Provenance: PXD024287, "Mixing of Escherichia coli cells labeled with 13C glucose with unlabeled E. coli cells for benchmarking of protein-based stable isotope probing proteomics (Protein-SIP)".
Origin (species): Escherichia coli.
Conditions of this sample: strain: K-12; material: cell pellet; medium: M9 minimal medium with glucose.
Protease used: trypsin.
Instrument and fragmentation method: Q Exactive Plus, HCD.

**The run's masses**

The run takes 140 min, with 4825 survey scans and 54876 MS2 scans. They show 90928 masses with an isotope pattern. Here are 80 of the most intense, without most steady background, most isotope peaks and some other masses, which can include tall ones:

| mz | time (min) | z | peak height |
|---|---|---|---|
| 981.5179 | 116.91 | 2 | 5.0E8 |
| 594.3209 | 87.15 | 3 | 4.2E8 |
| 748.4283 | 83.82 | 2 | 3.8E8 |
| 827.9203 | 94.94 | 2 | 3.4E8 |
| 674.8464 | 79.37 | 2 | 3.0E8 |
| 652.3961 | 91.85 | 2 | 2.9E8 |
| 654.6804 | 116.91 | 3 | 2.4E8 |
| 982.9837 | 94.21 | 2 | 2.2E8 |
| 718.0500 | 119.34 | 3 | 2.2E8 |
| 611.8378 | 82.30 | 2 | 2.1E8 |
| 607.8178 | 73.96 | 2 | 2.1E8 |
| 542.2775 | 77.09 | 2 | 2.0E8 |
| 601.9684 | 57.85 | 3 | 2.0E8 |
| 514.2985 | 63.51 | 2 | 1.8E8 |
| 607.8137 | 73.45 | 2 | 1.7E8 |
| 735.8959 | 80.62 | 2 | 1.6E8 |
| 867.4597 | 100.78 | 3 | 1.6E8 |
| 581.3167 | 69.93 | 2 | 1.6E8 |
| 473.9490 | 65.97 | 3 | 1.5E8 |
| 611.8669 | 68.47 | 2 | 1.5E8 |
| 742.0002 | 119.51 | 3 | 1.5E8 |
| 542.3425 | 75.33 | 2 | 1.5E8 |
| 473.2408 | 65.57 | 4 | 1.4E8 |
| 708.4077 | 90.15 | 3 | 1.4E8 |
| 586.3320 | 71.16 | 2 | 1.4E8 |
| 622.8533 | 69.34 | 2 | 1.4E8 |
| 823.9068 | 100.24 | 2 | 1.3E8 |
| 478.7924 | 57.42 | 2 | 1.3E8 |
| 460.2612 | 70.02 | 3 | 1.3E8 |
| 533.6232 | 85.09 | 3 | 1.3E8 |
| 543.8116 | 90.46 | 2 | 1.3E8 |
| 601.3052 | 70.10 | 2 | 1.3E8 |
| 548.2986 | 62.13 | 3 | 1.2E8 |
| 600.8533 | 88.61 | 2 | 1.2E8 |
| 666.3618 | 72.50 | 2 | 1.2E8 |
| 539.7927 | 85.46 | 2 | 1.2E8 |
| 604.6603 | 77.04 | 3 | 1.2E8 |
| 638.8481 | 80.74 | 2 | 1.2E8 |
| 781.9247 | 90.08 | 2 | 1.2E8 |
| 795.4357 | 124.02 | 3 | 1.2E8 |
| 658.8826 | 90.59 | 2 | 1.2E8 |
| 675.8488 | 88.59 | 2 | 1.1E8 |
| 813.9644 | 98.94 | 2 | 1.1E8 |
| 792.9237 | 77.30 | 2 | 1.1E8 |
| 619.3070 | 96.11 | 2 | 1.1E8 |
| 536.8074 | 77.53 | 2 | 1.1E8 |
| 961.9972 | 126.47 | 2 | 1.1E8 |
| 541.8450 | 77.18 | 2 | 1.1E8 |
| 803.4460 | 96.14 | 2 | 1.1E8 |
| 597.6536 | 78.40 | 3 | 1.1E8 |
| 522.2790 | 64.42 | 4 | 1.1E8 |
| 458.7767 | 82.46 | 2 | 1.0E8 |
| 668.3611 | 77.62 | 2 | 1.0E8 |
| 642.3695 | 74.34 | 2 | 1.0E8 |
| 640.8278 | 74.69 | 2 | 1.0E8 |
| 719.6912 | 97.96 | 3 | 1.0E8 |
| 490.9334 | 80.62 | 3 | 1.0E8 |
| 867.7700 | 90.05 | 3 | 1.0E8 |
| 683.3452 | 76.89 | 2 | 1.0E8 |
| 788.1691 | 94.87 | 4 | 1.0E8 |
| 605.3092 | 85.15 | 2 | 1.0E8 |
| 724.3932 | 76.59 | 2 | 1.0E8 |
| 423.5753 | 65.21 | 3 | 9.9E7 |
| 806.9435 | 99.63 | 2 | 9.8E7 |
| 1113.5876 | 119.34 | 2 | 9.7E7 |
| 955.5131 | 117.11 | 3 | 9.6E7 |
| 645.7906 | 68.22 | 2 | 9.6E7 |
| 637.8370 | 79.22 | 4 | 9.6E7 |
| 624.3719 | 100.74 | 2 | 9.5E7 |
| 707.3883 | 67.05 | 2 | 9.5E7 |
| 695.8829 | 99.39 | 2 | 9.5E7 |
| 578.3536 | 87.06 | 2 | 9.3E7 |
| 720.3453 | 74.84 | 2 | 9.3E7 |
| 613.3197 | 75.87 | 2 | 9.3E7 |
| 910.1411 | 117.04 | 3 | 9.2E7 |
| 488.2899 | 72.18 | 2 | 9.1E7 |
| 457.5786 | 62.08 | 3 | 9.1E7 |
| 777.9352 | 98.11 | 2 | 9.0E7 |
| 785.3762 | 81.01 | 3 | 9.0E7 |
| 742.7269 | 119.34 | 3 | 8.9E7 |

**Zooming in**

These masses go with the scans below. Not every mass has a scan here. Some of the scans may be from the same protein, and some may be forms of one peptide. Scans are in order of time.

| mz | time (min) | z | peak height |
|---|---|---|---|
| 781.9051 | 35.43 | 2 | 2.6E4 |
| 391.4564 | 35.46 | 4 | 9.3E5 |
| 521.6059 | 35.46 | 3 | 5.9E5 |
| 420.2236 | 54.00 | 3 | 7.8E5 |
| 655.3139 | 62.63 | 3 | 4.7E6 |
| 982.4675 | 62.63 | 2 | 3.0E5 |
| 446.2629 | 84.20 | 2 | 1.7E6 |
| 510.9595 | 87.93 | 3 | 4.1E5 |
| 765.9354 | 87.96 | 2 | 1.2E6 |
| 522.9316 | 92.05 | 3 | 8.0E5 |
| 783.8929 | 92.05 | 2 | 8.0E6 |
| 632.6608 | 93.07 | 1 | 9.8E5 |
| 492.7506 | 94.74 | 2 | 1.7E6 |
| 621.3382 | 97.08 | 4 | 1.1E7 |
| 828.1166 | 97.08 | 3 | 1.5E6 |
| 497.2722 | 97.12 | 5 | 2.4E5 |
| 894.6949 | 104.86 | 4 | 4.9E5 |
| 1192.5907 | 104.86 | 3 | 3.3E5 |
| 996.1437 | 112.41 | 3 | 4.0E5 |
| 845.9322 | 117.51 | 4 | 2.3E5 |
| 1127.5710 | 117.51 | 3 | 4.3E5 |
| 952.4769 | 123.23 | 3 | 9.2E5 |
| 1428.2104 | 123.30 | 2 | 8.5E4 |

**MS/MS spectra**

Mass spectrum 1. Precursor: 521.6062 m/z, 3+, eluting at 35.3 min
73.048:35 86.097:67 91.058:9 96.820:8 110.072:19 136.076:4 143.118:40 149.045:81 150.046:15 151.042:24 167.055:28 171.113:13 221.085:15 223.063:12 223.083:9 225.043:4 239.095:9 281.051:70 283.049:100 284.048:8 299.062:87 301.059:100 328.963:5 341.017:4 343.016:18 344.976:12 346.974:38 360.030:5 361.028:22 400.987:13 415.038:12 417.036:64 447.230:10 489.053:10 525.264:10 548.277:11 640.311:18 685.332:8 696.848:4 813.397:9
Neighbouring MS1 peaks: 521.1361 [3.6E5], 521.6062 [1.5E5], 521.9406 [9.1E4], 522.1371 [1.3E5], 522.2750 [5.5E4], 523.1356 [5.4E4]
Best hit: GLITEHVQHTGSQR
Confidence in the match: 0.99
Peak labels: 86.097: Imm-L/I | 143.118: a2+ | 110.072: Imm-H | 640.311: y11++ | 171.113: b2+ | 548.277: y5+ | 447.230: y4+ | 525.264: y9++ | 813.397: y7+ | 685.332: y6+ | 696.848: y12++

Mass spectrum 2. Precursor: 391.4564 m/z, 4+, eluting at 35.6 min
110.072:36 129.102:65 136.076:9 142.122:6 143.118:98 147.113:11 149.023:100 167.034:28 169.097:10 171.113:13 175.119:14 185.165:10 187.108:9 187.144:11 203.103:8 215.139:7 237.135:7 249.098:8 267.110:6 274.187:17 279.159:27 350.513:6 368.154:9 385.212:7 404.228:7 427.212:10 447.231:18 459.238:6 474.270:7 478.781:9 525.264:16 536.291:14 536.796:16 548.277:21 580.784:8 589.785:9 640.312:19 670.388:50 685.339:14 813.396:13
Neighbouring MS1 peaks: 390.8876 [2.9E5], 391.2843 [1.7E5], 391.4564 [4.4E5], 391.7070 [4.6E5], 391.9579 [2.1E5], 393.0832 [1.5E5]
Same neutral mass as scan 1, in a different charge state and at about the same time. Shared peaks include that scan's b2+, y4+, y5+, y6+, y7+, y9++ and y11++.
Best hit: GLITEHVQHTGSQR
Confidence in the match: 0.99
Peak labels: 143.118: a2+ | 110.072: Imm-H | 548.277: y5+ | 640.312: y11++ | 447.231: y4+ | 525.264: y9++ | 175.119: y1+ | 685.339: y6+ | 813.396: y7+ | 171.113: b2+ | 427.212: y11+++ | 368.154: internal TEH | 589.785: y10++ | 580.784: y10-H2O++ | 350.513: y9+++

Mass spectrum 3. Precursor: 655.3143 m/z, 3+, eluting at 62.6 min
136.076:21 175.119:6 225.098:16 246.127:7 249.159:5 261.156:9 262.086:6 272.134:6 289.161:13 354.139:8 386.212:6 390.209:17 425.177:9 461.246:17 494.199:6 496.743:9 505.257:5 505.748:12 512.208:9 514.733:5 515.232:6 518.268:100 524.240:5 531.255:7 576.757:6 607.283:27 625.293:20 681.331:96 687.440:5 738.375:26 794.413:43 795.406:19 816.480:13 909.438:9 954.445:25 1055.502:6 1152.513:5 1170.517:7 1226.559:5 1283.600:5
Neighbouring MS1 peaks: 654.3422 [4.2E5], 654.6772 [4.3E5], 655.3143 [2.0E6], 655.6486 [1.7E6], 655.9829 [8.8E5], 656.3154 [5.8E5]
Best hit: SHEASIIGNTC[+57.0215]LYGATGGR
Confidence in the match: 0.99
Peak labels: 518.268: y6+ | 681.331: y7+ | 794.413: y8+ | 607.283: b6-H2O+ | 738.375: b7+ | 954.445: y9+ | 136.076: Imm-Y | 625.293: b6+ | 461.246: y5+ | 390.209: y4+ | 225.098: b2+ | 289.161: y3+ | 505.748: b10++ | 496.743: b10-H2O++ | 512.208: b5+ | 909.438: b9+ | 425.177: b4+ | 354.139: b3+ | 1170.517: b11+ | 1055.502: y10+ | 494.199: b5-H2O+ | 576.757: b11-H2O++ | 175.119: y1+ | 262.086: internal TC[+57.0215] | 272.134: y3-NH3+ | 1226.559: y12+ | 1283.600: b12+ | 1152.513: b11-H2O+

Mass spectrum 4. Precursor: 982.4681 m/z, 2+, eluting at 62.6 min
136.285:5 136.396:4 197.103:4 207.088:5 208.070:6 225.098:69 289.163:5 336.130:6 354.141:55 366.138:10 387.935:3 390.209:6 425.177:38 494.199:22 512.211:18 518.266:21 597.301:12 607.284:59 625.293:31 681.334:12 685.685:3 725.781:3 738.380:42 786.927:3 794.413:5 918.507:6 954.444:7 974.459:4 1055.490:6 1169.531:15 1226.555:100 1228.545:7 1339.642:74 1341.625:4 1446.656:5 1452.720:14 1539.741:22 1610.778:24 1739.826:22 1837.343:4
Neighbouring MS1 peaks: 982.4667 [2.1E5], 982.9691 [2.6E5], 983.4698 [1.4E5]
The same neutral mass as scan 3, in a different charge state and at about the same time. Shared peaks include scan 3's y3+, y4+, y6+, y7+, y8+, y9+, y10+ and y12+.
Best hit: SHEASIIGNTC[+57.0215]LYGATGGR
Confidence in the match: 0.99
Peak labels: 1226.555: y12+ | 1339.642: y13+ | 225.098: b2+ | 607.284: b6-H2O+ | 354.141: b3+ | 738.380: b7+ | 425.177: b4+ | 625.293: b6+ | 1610.778: y16+ | 1539.741: y15+ | 1739.826: y17+ | 494.199: b5-H2O+ | 518.266: y6+ | 512.211: b5+ | 1169.531: y11+ | 1452.720: y14+ | 681.334: y7+ | 597.301: a6+ | 954.444: y9+ | 390.209: y4+ | 336.130: b3-H2O+ | 1055.490: y10+ | 289.163: y3+ | 794.413: y8+ | 1446.656: b13+ | 207.088: b2-H2O+ | 197.103: a2+

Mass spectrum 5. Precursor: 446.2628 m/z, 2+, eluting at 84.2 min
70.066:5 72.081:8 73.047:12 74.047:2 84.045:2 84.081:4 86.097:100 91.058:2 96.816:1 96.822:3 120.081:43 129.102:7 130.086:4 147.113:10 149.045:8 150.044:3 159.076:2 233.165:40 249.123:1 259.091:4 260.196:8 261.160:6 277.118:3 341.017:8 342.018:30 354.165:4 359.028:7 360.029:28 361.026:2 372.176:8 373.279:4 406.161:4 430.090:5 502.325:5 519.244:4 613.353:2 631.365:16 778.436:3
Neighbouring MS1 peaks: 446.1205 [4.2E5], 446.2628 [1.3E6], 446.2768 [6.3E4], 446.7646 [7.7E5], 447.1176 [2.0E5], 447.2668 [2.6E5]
Best hit: LFEELLK
Confidence in the match: 0.99
Peak labels: 86.097: Imm-L/I | 120.081: Imm-F | 233.165: a2+ | 631.365: y5+ | 147.113: y1+ | 260.196: y2+ | 372.176: internal EEL | 129.102: y1-H2O+ | 261.160: b2+ | 502.325: y4+ | 373.279: y3+ | 84.081: Imm-K-NH3 | 130.086: y1-NH3+ | 519.244: b4+ | 406.161: internal FEE | 259.091: internal EE | 354.165: internal EEL-H2O | 778.436: y6+ | 277.118: internal FE | 613.353: y5-H2O+ | 84.045: Imm-E-H2O | 249.123: internal FE-CO

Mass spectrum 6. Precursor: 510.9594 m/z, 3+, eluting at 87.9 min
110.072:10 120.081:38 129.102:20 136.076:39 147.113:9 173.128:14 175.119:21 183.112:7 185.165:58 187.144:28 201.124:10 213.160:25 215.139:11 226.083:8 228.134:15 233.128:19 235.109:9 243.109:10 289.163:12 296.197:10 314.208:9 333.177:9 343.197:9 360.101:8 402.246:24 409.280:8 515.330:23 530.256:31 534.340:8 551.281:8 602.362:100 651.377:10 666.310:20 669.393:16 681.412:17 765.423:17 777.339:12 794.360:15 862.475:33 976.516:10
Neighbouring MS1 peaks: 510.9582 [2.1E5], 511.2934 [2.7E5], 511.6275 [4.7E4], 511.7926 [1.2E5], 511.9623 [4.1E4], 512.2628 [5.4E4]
Best hit: IVTIQNPYSLLNR
Confidence in the match: 0.99
Peak labels: 602.362: y5+ | 185.165: a2+ | 136.076: Imm-Y | 862.475: y7+ | 187.144: internal TI-CO | 213.160: b2+ | 402.246: y3+ | 515.330: y4+ | 175.119: y1+ | 765.423: y6+ | 669.393: b6+ | 228.134: internal LN | 173.128: internal VT-CO | 289.163: y2+ | 215.139: internal TI | 243.109: internal QN | 976.516: y8+ | 296.197: b3-H2O+ | 201.124: internal VT | 651.377: b6-H2O+ | 314.208: b3+ | 343.197: internal TIQ | 409.280: b4-H2O+ | 183.112: internal VT-H2O

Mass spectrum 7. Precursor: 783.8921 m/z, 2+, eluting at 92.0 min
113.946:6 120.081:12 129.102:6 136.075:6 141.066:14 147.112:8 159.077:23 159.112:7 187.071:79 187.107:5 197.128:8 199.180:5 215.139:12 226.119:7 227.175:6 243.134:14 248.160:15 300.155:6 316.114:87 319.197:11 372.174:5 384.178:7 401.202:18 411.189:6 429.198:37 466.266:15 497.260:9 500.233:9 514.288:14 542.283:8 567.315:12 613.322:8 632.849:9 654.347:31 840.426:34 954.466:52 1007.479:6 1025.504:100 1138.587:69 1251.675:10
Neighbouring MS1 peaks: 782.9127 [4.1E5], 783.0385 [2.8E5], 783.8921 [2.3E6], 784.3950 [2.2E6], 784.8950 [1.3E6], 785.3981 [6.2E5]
Best hit: GEEILANWSTFATK
Confidence in the match: 0.99
Peak labels: 1025.504: y9+ | 316.114: b3+ | 187.071: b2+ | 1138.587: y10+ | 954.466: y8+ | 429.198: b4+ | 840.426: y7+ | 654.347: y6+ | 159.077: a2+ | 401.202: a4+ | 248.160: y2+ | 466.266: y4+ | 243.134: internal EI | 514.288: a5+ | 120.081: Imm-F | 215.139: internal EI-CO | 567.315: y5+ | 319.197: y3+ | 1251.675: y11+ | 542.283: b5+ | 147.112: y1+ | 613.322: b6+ | 129.102: y1-H2O+ | 227.175: internal IL | 411.189: b4-H2O+ | 199.180: internal IL-CO | 372.174: internal EEI

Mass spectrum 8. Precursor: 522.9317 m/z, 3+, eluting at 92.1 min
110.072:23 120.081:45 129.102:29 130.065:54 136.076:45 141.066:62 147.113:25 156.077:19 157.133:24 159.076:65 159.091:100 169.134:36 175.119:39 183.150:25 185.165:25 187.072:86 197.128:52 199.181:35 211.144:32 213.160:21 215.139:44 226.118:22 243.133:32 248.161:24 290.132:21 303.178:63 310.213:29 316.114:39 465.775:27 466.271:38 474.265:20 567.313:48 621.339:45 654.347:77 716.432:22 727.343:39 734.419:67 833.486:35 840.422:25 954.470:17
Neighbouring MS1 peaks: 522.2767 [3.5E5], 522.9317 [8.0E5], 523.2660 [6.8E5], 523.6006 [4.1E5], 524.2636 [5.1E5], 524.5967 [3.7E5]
Same neutral mass as scan 7, at another charge and at about the same time. Recurring here: scan 7's b3+, y1+, y2+, y4+, y5+, y6+, y7+ and y8+.
Best hit: GEEILANWSTFATK
Confidence in the match: 0.99
Peak labels: 159.091: Imm-W | 187.072: b2+ | 654.347: y6+ | 159.076: a2+ | 567.313: y5+ | 120.081: Imm-F | 316.114: b3+ | 466.271: y4+ | 129.102: y1-H2O+ | 147.113: y1+ | 840.422: y7+ | 248.161: y2+ | 954.470: y8+
Looks chimeric with: LPVLFAIDR (2+), giving 175.119: y1+ | 211.144: b2+ | 310.213: b3+ | 474.265: y4+ | 621.339: y5+ | 734.419: y6+ | 833.486: y7+

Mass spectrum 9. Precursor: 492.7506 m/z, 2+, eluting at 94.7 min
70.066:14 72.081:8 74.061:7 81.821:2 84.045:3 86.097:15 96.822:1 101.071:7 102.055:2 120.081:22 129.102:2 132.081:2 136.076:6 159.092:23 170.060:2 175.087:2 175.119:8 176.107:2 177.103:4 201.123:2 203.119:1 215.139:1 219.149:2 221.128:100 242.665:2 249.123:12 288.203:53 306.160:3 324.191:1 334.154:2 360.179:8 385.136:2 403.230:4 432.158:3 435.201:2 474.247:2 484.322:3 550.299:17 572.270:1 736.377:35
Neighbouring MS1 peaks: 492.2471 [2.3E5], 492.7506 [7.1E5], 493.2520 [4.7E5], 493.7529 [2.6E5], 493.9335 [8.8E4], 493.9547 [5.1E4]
Best hit: TFWFDIR
Confidence in the match: 0.99
Peak labels: 221.128: a2+ | 288.203: y2+ | 736.377: y5+ | 159.092: Imm-W | 120.081: Imm-F | 550.299: y4+ | 86.097: Imm-L/I | 249.123: b2+ | 175.119: y1+ | 360.179: y5-NH3++ | 74.061: a1+ | 403.230: y3+ | 306.160: internal FW-CO | 334.154: internal FW | 435.201: b3+

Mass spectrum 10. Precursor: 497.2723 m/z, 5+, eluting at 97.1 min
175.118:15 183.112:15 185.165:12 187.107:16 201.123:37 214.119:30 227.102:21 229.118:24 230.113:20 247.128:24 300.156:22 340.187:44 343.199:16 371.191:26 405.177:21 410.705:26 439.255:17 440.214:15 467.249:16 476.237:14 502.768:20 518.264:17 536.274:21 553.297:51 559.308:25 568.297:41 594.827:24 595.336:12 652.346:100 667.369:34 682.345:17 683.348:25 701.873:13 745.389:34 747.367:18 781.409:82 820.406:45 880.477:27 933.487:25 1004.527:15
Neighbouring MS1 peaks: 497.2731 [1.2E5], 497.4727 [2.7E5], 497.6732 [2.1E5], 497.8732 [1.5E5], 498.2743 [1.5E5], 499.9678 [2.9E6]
Best hit: VNPELVEVLSVDALAIHEEHLR
Confidence in the match: 0.99
Peak labels: 652.346: y11++ | 781.409: b7+ | 553.297: b5+ | 820.406: y6+ | 340.187: internal PEL | 568.297: internal PELVE | 201.123: internal LS | 667.369: internal PELVEV | 745.389: y13++ | 214.119: b2+ | 880.477: b8+ | 410.705: y6++ | 371.191: internal DALA | 683.348: y5+ | 933.487: y7+ | 559.308: y9++ | 594.827: y10++ | 229.118: internal VE | 300.156: internal DAL | 227.102: internal PE | 536.274: b5-NH3+ | 502.768: y8++ | 439.255: internal PELV | 187.107: internal SV | 467.249: y7++ | 440.214: b4+ | 1004.527: y8+ | 175.118: y1+ | 183.112: internal LS-H2O | 701.873: y12++
Looks chimeric with: AAFDITQLD (2+), giving 247.128: y2+ | 405.177: b4+ | 476.237: y4+ | 518.264: b5+ | 747.367: b7+

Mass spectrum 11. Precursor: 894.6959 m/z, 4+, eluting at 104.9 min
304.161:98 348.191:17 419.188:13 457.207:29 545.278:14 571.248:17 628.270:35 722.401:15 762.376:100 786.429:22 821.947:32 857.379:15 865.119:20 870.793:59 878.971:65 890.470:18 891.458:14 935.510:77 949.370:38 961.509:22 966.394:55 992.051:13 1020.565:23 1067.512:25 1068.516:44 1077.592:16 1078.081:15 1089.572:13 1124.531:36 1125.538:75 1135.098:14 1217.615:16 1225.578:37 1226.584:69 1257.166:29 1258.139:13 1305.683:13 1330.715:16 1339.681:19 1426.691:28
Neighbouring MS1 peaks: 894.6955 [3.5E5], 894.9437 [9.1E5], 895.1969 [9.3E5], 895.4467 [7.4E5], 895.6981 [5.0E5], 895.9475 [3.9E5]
Best hit: ALYC[+57.0215]TENNPPFDNGLLNAQLLQQAKPFVDER
Confidence in the match: 0.99
Peak labels: 762.376: y6+ | 304.161: y2+ | 935.510: y16++ | 878.971: y15++ | 870.793: y23+++ | 966.394: b8+ | 949.370: b8-NH3+ | 628.270: internal PPFDNG | 821.947: y14++ | 457.207: internal PPFD | 1257.166: y22++ | 1020.565: y18++ | 786.429: y13++ | 961.509: y8+ | 890.470: y7+ | 348.191: b3+ | 571.248: internal PPFDN | 1217.615: y10+ | 1330.715: y11+ | 1077.592: y19++ | 722.401: y12++ | 1135.098: y20++ | 992.051: y17++ | 1089.572: y9+ | 419.188: y3+ | 1305.683: y23++
Looks chimeric with: TNFSLTGPLGDEFSFR (2+), giving 857.379: y7+ | 1067.512: y9+ | 1124.531: y10+ | 1225.578: y11+

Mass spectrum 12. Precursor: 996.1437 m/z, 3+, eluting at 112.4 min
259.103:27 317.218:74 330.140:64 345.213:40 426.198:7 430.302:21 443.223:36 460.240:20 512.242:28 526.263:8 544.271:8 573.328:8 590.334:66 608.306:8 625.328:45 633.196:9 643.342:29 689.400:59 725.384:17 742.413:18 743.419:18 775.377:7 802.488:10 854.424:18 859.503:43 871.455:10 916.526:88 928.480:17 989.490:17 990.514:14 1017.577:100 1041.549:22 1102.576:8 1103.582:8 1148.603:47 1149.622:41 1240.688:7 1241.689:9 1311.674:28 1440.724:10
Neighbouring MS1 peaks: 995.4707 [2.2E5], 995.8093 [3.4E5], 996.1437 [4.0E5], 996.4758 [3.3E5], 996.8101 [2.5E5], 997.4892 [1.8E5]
Best hit: NSGAITVVEGIGDNGC[+57.0215]EYMTGGIVC[+57.0215]ILGK at M+2
Confidence in the match: 0.80
Alternatives: NSGAITVVEGIGDN[+0.9840]GC[+57.0215]EYMTGGIVC[+57.0215]ILGK at M+1 [0.20]
Either deamidation, or the instrument picked a heavier isotope.
Peak labels, assuming the first: 1017.577: y10+ | 916.526: y9+ | 317.218: y3+ | 590.334: y5+ | 330.140: b4+ | 689.400: y6+ | 1148.603: y11+ | 625.328: b7-H2O+ | 859.503: y8+ | 443.223: b5+ | 643.342: b7+ | 1311.674: y12+ | 259.103: b3+ | 1041.549: b11+ | 430.302: y4+ | 854.424: b9-NH3+ | 743.419: b8+ isotope | 742.413: b8+ | 928.480: b10+ | 989.490: parent-H2O+++ | 725.384: b8-NH3+ | 802.488: y7+ | 1440.724: y13+ | 871.455: b9+ | 526.263: b6-H2O+ | 544.271: b6+ | 426.198: b5-NH3+

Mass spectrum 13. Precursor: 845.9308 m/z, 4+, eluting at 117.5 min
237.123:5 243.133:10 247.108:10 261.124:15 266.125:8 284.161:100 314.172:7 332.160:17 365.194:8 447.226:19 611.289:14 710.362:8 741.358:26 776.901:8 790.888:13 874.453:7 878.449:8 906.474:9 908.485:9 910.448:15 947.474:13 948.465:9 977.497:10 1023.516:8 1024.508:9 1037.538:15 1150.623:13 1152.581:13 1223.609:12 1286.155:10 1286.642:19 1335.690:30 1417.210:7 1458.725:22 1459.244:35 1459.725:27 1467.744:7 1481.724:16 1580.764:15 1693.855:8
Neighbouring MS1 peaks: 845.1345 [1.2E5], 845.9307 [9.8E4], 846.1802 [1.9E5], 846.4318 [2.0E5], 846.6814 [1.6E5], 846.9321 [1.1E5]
Best hit: TNIESLHLELSEDVLAEIEAVHQVYTYPAP
Confidence in the match: 0.90
Peak labels: 284.161: y3+ | 1459.244: b26-NH3++ | 1335.690: b24++ | 741.358: b13++ | 1458.725: b26-H2O++ | 447.226: y4+ | 332.160: internal YPA | 1481.724: b13+ | 1580.764: b14+ | 261.124: internal YP | 1037.538: b9+ | 1150.623: b10+ | 790.888: b14++ | 947.474: b17++ | 1286.155: b23++ | 243.133: internal IE | 908.485: b8+ | 266.125: internal HQ | 365.194: internal VHQ | 1693.855: b15+ | 1417.210: b25++ | 314.172: internal LAE | 874.453: b16-NH3++ | 1467.744: b26++

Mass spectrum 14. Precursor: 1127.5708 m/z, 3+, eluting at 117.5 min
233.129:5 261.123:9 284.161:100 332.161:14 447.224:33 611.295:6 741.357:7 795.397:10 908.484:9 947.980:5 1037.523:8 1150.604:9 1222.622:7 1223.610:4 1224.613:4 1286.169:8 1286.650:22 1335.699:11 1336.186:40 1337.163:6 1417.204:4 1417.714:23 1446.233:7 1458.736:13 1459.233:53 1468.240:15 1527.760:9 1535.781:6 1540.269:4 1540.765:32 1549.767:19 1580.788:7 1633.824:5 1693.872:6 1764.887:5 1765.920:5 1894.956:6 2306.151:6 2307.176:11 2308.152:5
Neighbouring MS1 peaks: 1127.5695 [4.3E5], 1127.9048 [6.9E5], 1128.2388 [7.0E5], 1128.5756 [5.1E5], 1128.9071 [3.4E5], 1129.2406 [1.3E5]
Same neutral mass as scan 13, in a different charge state and at about the same time. Recurring here: that scan's b13++, b14+, b15+, b23++, b24++, b25++, y3+ and y4+.
Best hit: TNIESLHLELSEDVLAEIEAVHQVYTYPAP
Confidence in the match: 0.90
Peak labels: 284.161: y3+ | 1459.233: b26-NH3++ | 447.224: y4+ | 1540.765: b27-NH3++ | 332.161: internal YPA | 1458.736: b26-H2O++ | 1335.699: b24++ | 795.397: b7+ | 908.484: b8+ | 1150.604: b10+ | 261.123: internal YP | 1037.523: b9+ | 1286.169: b23++ | 1580.788: b14+ | 741.357: b13++ | 2306.151: b21+ | 1693.872: b15+ | 233.129: internal YP-CO | 1764.887: b16+ | 1417.204: b25++ | 1540.269: b27-H2O++

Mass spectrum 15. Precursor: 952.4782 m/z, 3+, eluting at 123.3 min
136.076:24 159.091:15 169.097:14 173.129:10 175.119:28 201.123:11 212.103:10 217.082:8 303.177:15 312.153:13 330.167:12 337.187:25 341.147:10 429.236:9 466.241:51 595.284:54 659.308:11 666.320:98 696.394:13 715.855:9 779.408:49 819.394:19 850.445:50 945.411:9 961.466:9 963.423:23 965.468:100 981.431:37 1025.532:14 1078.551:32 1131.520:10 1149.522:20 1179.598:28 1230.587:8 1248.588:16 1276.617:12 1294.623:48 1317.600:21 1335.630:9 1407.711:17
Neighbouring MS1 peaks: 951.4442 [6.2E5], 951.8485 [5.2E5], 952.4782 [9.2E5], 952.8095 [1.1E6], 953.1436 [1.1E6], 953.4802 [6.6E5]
Best hit: LGYSWTDSAPAVSLLDTLDALAEYQR
Confidence in the match: 0.99
Peak labels: 965.468: y8+ | 666.320: y5+ | 595.284: y4+ | 466.241: y3+ | 850.445: y7+ | 779.408: y6+ | 1294.623: y11+ | 981.431: b9+ | 1078.551: y9+ | 1179.598: y10+ | 175.119: y1+ | 136.076: Imm-Y | 963.423: b9-H2O+ | 1317.600: b13-H2O+ | 1149.522: b11+ | 1407.711: y12+ | 1248.588: b12+ | 159.091: Imm-W | 303.177: y2+ | 169.097: internal AP | 312.153: internal LDT-H2O | 330.167: internal LDT | 1276.617: y11-H2O+ | 201.123: internal SL | 173.129: internal SL-CO | 1131.520: b11-H2O+ | 429.236: internal SLLD | 1335.630: b13+ | 217.082: internal TD | 1230.587: b12-H2O+

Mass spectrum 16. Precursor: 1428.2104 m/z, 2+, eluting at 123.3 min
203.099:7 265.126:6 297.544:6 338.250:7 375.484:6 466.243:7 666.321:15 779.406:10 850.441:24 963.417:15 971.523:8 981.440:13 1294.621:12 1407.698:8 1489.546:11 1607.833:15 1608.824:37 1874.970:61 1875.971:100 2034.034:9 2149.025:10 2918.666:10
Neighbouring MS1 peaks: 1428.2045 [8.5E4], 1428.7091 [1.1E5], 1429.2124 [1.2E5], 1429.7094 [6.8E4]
The same neutral mass as scan 15, in a different charge state and at about the same time. The peaks in common include scan 15's b9+, y3+, y5+, y6+, y7+, y11+ and y12+.
Best hit: LGYSWTDSAPAVSLLDTLDALAEYQR
Confidence in the match: 0.90
Peak labels: 1875.971: y17+ isotope | 1874.970: y17+ | 850.441: y7+ | 666.321: y5+ | 1607.833: y14+ | 963.417: b9-H2O+ | 981.440: b9+ | 1294.621: y11+ | 779.406: y6+ | 1407.698: y12+ | 466.243: y3+

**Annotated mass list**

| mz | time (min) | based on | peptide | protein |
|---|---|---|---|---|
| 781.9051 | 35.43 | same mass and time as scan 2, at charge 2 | GLITEHVQHTGSQR | gltB |
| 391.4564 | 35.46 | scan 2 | GLITEHVQHTGSQR | gltB |
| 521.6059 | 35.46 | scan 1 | GLITEHVQHTGSQR | gltB |
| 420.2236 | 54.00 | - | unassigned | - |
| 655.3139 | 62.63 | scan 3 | SHEASIIGNTC[+57.0215]LYGATGGR | gltB |
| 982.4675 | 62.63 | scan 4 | SHEASIIGNTC[+57.0215]LYGATGGR | gltB |
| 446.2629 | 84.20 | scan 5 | LFEELLK | dicA |
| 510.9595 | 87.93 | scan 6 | IVTIQNPYSLLNR | tas |
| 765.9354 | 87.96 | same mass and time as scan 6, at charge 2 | IVTIQNPYSLLNR | tas |
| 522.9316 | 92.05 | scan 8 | GEEILANWSTFATK | gltB |
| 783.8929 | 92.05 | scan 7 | GEEILANWSTFATK | gltB |
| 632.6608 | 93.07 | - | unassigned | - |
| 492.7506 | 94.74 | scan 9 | TFWFDIR | gltB |
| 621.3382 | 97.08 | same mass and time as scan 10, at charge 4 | VNPELVEVLSVDALAIHEEHLR | gltB |
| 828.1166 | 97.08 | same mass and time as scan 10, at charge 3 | VNPELVEVLSVDALAIHEEHLR | gltB |
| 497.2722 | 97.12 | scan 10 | VNPELVEVLSVDALAIHEEHLR | gltB |
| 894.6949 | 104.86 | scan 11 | ALYC[+57.0215]TENNPPFDNGLLNAQLLQQAKPFVDER | gltB |
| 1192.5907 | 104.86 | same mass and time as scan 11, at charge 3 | ALYC[+57.0215]TENNPPFDNGLLNAQLLQQAKPFVDER | gltB |
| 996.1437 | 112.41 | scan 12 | NSGAITVVEGIGDNGC[+57.0215]EYMTGGIVC[+57.0215]ILGK at M+2 (uncertain) | gltB |
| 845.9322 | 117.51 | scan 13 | TNIESLHLELSEDVLAEIEAVHQVYTYPAP | tas |
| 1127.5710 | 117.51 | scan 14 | TNIESLHLELSEDVLAEIEAVHQVYTYPAP | tas |
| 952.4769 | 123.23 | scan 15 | LGYSWTDSAPAVSLLDTLDALAEYQR | tas |
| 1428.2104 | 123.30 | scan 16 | LGYSWTDSAPAVSLLDTLDALAEYQR | tas |

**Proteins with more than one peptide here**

- Scans 1, 2, 3, 4, 7, 8, 9, 10, 11 and 12: 7 peptides of Glutamate synthase [NADPH] large chain (gltB, P09831). These scans cover residues 1198-1228, 1232-1238, 1319-1337, 1352-1380 and 1407-1456 of its 1486 residues.
- Scans 6, 13, 14, 15 and 16: 3 peptides of Protein tas (tas, P0A9T4). These scans cover residues 144-169, 201-213 and 317-346 of its 346 residues.